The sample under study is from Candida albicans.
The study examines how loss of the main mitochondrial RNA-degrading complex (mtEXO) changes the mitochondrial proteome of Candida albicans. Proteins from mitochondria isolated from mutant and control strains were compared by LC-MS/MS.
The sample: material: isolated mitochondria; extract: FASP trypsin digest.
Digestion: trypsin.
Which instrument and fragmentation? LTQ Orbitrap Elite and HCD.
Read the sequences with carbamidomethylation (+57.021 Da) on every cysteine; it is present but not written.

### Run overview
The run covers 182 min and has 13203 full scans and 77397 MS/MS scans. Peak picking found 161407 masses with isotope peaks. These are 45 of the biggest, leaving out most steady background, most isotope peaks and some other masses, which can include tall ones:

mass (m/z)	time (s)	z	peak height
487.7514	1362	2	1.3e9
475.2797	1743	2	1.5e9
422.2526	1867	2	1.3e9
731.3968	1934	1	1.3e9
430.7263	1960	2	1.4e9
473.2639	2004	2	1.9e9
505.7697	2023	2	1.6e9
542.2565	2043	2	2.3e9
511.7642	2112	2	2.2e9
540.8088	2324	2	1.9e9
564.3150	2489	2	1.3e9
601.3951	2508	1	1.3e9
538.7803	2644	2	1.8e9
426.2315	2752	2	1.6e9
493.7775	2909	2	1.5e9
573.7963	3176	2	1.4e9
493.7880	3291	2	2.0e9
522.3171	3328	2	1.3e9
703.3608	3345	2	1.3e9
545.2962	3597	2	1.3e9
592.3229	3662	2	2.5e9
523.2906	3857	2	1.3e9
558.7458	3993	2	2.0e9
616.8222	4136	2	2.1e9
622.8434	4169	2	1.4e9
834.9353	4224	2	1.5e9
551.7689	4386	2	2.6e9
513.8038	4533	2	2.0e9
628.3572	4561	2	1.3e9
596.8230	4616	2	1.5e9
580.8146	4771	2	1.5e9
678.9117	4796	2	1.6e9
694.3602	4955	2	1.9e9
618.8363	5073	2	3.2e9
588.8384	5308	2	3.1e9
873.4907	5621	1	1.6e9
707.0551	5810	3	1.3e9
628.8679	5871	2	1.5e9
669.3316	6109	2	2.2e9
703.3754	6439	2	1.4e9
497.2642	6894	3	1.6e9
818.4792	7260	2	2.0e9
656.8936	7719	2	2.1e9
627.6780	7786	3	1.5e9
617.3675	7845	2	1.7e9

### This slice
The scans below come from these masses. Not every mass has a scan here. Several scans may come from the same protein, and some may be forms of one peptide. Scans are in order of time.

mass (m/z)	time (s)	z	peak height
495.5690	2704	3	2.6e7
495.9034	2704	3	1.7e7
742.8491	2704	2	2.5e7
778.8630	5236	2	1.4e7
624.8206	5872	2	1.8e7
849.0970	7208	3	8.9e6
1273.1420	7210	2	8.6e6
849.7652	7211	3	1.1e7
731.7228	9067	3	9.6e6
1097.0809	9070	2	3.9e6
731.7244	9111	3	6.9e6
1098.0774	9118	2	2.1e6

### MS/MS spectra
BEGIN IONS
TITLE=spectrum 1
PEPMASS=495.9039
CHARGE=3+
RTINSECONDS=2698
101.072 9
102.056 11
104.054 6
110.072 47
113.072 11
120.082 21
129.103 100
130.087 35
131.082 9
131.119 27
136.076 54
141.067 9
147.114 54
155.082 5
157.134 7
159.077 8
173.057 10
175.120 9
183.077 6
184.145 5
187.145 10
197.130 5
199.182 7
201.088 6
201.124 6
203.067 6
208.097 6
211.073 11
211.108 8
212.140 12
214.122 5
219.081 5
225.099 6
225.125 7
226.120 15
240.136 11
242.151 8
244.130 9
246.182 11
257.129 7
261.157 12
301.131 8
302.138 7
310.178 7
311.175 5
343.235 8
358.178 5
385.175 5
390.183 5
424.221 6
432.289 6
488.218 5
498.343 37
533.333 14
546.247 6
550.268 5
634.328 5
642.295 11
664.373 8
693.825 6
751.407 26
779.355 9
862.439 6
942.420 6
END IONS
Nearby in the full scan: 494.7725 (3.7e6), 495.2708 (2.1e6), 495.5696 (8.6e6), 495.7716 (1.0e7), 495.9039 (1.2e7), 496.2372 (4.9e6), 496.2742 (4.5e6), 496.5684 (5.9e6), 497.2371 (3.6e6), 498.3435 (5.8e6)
Best hit: LQSDVYHSMYNK with an M+1 precursor, probability 99%
Source protein: Mitochondrial thiamine pyrophosphate carrier 1 (RIM2, Q59TD1)
Peaks accounted for: y1-H2O at 129.103; imm. Y at 136.076; y1 at 147.114; imm. H at 110.072; y1-NH3 at 130.087; y2 at 261.157; y5 at 642.295; y2-NH3 at 244.130; y2++ at 131.082; y6 at 779.355; imm. Q at 101.072; b2 at 242.151; int(SDV) at 302.138; b2-NH3 at 225.125; imm. M at 104.054; y3 at 424.221; y7 at 942.420; b3-H2O at 311.175; y6++ at 390.183

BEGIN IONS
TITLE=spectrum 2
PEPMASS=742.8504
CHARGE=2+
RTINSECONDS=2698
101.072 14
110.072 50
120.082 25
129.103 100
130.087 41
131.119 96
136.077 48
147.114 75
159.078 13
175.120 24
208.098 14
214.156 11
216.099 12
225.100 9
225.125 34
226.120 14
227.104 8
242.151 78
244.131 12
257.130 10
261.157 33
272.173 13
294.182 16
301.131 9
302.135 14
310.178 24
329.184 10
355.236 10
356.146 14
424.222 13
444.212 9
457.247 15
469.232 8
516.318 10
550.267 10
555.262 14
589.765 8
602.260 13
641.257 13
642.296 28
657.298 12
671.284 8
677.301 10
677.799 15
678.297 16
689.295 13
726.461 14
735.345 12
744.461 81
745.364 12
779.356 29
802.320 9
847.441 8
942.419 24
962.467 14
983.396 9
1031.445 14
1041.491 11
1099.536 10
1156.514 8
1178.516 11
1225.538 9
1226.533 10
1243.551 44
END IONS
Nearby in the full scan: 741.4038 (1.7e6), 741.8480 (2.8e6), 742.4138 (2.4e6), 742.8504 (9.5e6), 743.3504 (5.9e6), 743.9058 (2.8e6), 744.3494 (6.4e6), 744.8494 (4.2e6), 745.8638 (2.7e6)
Best hit: LQSDVYHSMYNK, probability 99%
Source protein: Mitochondrial thiamine pyrophosphate carrier 1 (RIM2, Q59TD1)
Peaks accounted for: y1-H2O at 129.103; b2 at 242.151; y1 at 147.114; imm. H at 110.072; imm. Y at 136.077; y10 at 1243.551; y1-NH3 at 130.087; b2-NH3 at 225.125; y2 at 261.157; y6 at 779.356; y5 at 642.296; y7 at 942.419; y11-NH3++ 13C at 678.297; y11-NH3++ at 677.799; imm. Q at 101.072; int(SDV) at 302.135; y4 at 555.262; y3 at 424.222; int(QS) at 216.099; y2-NH3 at 244.131; y8 at 1041.491; a2 at 214.156; y11-H2O++ at 677.301; y10-NH3 at 1226.533; b3 at 329.184; b4 at 444.212; int(HS) at 225.100; int(YH) at 301.131; y10-H2O at 1225.538; y9 at 1156.514

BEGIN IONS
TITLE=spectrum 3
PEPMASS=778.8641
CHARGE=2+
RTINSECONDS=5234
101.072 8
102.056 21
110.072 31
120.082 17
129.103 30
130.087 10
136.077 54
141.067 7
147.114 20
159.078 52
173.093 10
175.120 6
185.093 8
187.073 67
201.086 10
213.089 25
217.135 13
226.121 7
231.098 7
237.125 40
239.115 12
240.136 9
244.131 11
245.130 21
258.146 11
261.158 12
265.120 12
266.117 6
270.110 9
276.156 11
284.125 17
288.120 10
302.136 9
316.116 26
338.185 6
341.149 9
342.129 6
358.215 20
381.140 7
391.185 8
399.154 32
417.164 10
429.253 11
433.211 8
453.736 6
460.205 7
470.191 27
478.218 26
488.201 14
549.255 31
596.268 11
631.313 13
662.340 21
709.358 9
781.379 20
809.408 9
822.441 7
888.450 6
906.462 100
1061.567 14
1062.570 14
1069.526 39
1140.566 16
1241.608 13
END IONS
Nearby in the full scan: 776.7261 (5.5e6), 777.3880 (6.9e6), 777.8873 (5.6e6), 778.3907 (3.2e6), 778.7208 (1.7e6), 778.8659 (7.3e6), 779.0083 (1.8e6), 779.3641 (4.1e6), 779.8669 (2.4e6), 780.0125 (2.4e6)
Best hit: DAETAYPFLASDEK, probability 99%
Source protein: Mitochondrial thiamine pyrophosphate carrier 1 (RIM2, Q59TD1)
Peaks accounted for: y8 at 906.462; b2 at 187.073; imm. Y at 136.077; a2 at 159.078; y9 at 1069.526; b4-H2O at 399.154; y5 at 549.255; y1-H2O at 129.103; b5-H2O at 470.191; b3 at 316.116; y4 at 478.218; int(ET-H2O) at 213.089; imm. E at 102.056; int(PF) at 245.130; y6 at 662.340; int(PFL) at 358.215; y1 at 147.114; int(AET-H2O) at 284.125; imm. F at 120.082; y10 at 1140.566; b5 at 488.201; int(PFLASD) at 631.313; y11 at 1241.608; int(PF-CO) at 217.135; y2-H2O at 258.146; int(PFLA) at 429.253; y2 at 276.156; a3 at 288.120; int(TA) at 173.093; y1-NH3 at 130.087; b4 at 417.164; int(AE) at 201.086; y7 at 809.408; int(AET) at 302.136; int(TAYP) at 433.211; y3 at 391.185; int(ET) at 231.098; y4-H2O at 460.205; y8++ at 453.736; y8-H2O at 888.450
Probably mixed in: TYNNPAALLYGDNK (2+, m/z 777.39): y2 at 261.158; b2 at 265.120; y5 at 596.268; y6 at 709.358; y7 at 822.441; y10 at 1061.567

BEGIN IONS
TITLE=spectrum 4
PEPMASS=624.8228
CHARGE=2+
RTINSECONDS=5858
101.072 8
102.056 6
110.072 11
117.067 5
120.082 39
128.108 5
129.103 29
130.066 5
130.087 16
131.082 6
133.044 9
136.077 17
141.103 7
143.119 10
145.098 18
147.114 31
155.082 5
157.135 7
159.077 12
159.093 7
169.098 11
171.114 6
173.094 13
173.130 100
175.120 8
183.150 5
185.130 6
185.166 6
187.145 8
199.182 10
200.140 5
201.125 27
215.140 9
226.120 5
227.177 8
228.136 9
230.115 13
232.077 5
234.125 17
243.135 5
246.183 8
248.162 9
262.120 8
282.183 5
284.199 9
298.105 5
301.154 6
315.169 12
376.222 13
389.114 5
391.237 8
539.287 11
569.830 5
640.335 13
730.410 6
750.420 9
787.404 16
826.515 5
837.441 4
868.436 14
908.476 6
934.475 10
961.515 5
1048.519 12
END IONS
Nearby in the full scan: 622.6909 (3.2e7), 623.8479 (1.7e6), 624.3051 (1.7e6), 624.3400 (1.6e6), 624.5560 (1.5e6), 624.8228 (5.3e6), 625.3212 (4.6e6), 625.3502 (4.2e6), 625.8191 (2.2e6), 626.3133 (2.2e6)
Best hit: SINFFTYGATK, probability 99%
Source protein: Mitochondrial thiamine pyrophosphate carrier 1 (RIM2, Q59TD1)
Peaks accounted for: a2 at 173.130; imm. F at 120.082; y1 at 147.114; y1-H2O at 129.103; b2 at 201.125; int(AT-CO) at 145.098; imm. Y at 136.077; int(NF-CO) at 234.125; y7 at 787.404; y1-NH3 at 130.087; int(AT) at 173.094; y6 at 640.335; int(GAT) at 230.115; y4 at 376.222; y9 at 1048.519; b3 at 315.169; y5 at 539.287; y8 at 934.475; y2 at 248.162; int(IN) at 228.136; int(NF) at 262.120; int(AT-H2O) at 155.082; int(IN-CO) at 200.140

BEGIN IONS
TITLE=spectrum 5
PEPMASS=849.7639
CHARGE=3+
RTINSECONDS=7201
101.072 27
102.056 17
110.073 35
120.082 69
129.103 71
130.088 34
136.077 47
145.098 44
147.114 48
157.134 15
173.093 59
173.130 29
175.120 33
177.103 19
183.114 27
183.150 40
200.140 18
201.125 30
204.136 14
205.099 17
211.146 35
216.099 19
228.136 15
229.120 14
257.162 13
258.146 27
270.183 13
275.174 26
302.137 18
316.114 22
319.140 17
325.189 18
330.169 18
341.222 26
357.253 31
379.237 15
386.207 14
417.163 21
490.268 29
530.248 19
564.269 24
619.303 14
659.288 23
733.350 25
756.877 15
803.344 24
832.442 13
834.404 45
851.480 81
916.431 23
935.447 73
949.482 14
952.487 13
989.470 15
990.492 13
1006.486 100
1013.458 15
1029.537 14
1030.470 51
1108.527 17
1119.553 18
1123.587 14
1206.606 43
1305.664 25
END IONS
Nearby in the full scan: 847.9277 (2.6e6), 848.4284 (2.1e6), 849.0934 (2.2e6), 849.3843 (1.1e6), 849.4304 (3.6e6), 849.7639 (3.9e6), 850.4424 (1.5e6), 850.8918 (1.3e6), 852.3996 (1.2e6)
Best hit: TAEDLESGINPLVSIATTNESQQK with an M+2 precursor, probability 99%
Source protein: Mitochondrial thiamine pyrophosphate carrier 1 (RIM2, Q59TD1)
Peaks accounted for: y9 at 1006.486; y8 at 935.447; y1-H2O at 129.103; b2 at 173.093; b10 at 1030.470; y1 at 147.114; y7 at 834.404; a2 at 145.098; y11 at 1206.606; int(PL-CO) at 183.150; int(PL) at 211.146; y1-NH3 at 130.088; int(SI) at 201.125; y4 at 490.268; int(SI-CO) at 173.130; int(SI-H2O) at 183.114; imm. Q at 101.072; y2-NH3 at 258.146; y2 at 275.174; y6 at 733.350; y12 at 1305.664; b8 at 803.344; b9 at 916.431; b6 at 659.288; int(AED) at 316.114; b4 at 417.163; b5 at 530.248; int(TN) at 216.099; int(IN-CO) at 200.140; int(LES) at 330.169; y10 at 1119.553; int(INP) at 325.189; b3 at 302.137; imm. E at 102.056; y9-NH3 at 989.470; int(IN) at 228.136; b10-NH3 at 1013.458; y5 at 619.303; y3-NH3 at 386.207; int(DL) at 229.120; y2-H2O at 257.162

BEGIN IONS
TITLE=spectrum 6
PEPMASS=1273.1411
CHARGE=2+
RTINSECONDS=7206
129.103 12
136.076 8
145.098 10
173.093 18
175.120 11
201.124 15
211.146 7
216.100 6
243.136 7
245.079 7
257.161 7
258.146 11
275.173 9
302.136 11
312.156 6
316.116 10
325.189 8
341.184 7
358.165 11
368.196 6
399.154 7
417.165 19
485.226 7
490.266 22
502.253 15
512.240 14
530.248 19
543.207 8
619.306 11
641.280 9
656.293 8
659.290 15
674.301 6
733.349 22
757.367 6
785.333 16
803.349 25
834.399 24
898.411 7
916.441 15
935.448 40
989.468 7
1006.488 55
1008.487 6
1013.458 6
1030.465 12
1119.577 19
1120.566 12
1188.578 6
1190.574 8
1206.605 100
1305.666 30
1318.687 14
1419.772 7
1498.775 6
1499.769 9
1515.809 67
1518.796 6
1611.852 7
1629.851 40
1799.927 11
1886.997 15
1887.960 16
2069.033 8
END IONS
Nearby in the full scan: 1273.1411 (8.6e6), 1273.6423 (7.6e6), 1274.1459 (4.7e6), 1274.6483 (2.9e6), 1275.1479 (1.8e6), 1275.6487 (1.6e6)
Best hit: TAEDLESGINPLVSIATTNESQQK, probability 99%
Source protein: Mitochondrial thiamine pyrophosphate carrier 1 (RIM2, Q59TD1)
Peaks accounted for: y11 at 1206.605; y14 at 1515.809; y9 at 1006.488; y15 at 1629.851; y8 at 935.448; y12 at 1305.666; b8 at 803.349; y7 at 834.399; y4 at 490.266; y6 at 733.349; b5 at 530.248; b4 at 417.165; y10 at 1119.577; b2 at 173.093; b8-H2O at 785.333; b6 at 659.290; b9 at 916.441; y18 at 1886.997; int(SI) at 201.124; a5 at 502.253; b5-H2O at 512.240; y1-H2O at 129.103; b10 at 1030.465; b3 at 302.136; y17 at 1799.927; y2-NH3 at 258.146; y5 at 619.306; int(EDL) at 358.165; a2 at 145.098; int(AED) at 316.116; y2 at 275.173; b6-H2O at 641.280; y14-NH3 13C at 1499.769; int(INP) at 325.189; y15-H2O at 1611.852; b9-H2O at 898.411; y9-NH3 at 989.468; int(LE) at 243.136; int(PL) at 211.146; b4-H2O at 399.154; y2-H2O at 257.161; int(ED) at 245.079; int(TN) at 216.100; y11-H2O at 1188.578; b10-NH3 at 1013.458; y14-NH3 at 1498.775

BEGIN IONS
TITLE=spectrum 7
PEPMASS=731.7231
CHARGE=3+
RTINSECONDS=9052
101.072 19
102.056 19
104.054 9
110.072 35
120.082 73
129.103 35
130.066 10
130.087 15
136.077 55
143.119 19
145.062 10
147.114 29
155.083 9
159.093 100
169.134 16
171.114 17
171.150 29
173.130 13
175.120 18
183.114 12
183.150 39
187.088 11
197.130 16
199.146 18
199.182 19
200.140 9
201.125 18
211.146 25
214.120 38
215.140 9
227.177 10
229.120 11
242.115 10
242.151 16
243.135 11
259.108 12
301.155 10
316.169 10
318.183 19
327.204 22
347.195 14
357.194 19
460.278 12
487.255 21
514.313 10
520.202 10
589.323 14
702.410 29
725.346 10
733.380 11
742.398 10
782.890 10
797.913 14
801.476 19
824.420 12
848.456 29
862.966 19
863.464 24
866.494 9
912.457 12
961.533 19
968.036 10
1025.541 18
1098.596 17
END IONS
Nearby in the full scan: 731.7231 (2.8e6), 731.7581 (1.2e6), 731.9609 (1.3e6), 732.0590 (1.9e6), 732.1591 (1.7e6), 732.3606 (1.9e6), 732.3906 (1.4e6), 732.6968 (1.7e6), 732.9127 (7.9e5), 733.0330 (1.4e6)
Best hit: SGNPIIQAWQHLSETGSVLR, probability 90%
Source protein: Mitochondrial thiamine pyrophosphate carrier 1 (RIM2, Q59TD1)
Peaks accounted for: imm. W at 159.093; imm. H at 110.072; y8 at 848.456; y15++ 13C at 863.464; imm. Q at 101.072; y9 at 961.533; imm. E at 102.056; y15++ at 862.966; y1 at 175.120; y10 at 1098.596; y14-NH3++ at 797.913; b3 at 259.108; y13-H2O++ at 733.380; b2 at 145.062; y5-NH3 at 514.313; y13++ at 742.398; y17++ at 968.036
Probably mixed in: GLWFQPGSYDNEVLELAEK (3+, m/z 732.36): y1 at 147.114; b2 at 171.114; y3 at 347.195; b3 at 357.194; y4 at 460.278; y5 at 589.323; y6 at 702.410; y7 at 801.476

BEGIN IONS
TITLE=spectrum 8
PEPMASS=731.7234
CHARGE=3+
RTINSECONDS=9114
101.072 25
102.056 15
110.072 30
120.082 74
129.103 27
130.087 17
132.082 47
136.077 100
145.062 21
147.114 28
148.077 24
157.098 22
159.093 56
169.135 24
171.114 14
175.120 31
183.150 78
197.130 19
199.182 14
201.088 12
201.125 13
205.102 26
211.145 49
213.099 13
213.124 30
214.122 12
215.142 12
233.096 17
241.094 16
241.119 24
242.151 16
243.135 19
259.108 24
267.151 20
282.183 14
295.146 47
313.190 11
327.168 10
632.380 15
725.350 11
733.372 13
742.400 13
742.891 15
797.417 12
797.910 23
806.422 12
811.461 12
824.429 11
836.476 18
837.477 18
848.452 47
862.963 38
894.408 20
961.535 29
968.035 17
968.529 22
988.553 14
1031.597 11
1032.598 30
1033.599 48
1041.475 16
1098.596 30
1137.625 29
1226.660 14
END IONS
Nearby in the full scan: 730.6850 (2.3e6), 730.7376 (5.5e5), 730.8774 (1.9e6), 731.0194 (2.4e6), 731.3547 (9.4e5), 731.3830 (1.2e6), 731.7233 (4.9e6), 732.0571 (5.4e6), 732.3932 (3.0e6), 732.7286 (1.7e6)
The same precursor as scan 7. Shared peaks include scan 7's b3, y1, y8, y9, y10, y13++, y15++ and y17++.
Best hit: SGNPIIQAWQHLSETGSVLR, probability 99%
Source protein: Mitochondrial thiamine pyrophosphate carrier 1 (RIM2, Q59TD1)
Peaks accounted for: imm. W at 159.093; y8 at 848.452; y15++ at 862.963; y1 at 175.120; y10 at 1098.596; imm. H at 110.072; y9 at 961.535; imm. Q at 101.072; b3 at 259.108; y14-NH3++ at 797.910; y17++ 13C at 968.529; b2 at 145.062; y17++ at 968.035; b3-H2O at 241.094; imm. E at 102.056; y6 at 632.380; y11 at 1226.660; y13++ at 742.400; y14++ at 806.422; y14-H2O++ at 797.417; int(IQA) at 313.190

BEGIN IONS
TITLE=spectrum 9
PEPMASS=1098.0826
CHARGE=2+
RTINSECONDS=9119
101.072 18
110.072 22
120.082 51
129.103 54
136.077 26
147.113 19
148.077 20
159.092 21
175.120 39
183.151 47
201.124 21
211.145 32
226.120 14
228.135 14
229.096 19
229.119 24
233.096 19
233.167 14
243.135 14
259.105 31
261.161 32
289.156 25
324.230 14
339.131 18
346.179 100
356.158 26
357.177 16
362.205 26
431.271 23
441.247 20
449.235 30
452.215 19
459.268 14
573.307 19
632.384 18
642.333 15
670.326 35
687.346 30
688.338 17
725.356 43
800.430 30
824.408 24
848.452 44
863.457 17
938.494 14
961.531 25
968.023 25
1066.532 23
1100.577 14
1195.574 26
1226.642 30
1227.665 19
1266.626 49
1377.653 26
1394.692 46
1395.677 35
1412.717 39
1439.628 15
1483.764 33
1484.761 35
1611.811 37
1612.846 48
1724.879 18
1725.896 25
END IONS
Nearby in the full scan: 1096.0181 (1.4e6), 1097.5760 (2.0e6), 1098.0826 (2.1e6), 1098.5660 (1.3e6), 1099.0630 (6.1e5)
Best hit: SGNPIIQAWQHLSETGSVLR with an M+2 precursor, probability 99%
Source protein: Mitochondrial thiamine pyrophosphate carrier 1 (RIM2, Q59TD1)
Peaks accounted for: y12-H2O at 1394.692; y8 at 848.452; y1 at 175.120; y12 at 1412.717; y14 at 1611.811; y13 13C at 1484.761; y12-NH3 at 1395.677; y13 at 1483.764; b3 at 259.105; y11 at 1226.642; b4 at 356.158; y9 at 961.531; y17++ at 968.023; y15 13C at 1725.896; imm. H at 110.072; imm. W at 159.092; b5-NH3 at 452.215; b4-NH3 at 339.131; y15 at 1724.879; y6 at 632.384; imm. Q at 101.072; int(PII) at 324.230

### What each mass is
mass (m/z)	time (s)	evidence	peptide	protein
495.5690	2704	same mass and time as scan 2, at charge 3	LQSDVYHSMYNK	RIM2
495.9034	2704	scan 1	LQSDVYHSMYNK with an M+1 precursor	RIM2
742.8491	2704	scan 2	LQSDVYHSMYNK	RIM2
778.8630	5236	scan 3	DAETAYPFLASDEK	RIM2
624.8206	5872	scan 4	SINFFTYGATK	RIM2
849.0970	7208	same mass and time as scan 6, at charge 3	TAEDLESGINPLVSIATTNESQQK	RIM2
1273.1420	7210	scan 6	TAEDLESGINPLVSIATTNESQQK	RIM2
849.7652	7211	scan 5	TAEDLESGINPLVSIATTNESQQK with an M+2 precursor	RIM2
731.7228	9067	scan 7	SGNPIIQAWQHLSETGSVLR	RIM2
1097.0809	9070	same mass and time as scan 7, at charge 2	SGNPIIQAWQHLSETGSVLR	RIM2
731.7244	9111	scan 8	SGNPIIQAWQHLSETGSVLR	RIM2
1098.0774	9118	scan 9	SGNPIIQAWQHLSETGSVLR with an M+2 precursor	RIM2

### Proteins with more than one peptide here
- Scans 1, 2, 3, 4, 5, 6, 7, 8 and 9: 5 peptides of Mitochondrial thiamine pyrophosphate carrier 1 (RIM2, Q59TD1). These scans cover residues 15-28, 34-57, 106-117, 121-140 and 167-177 of its 399 residues.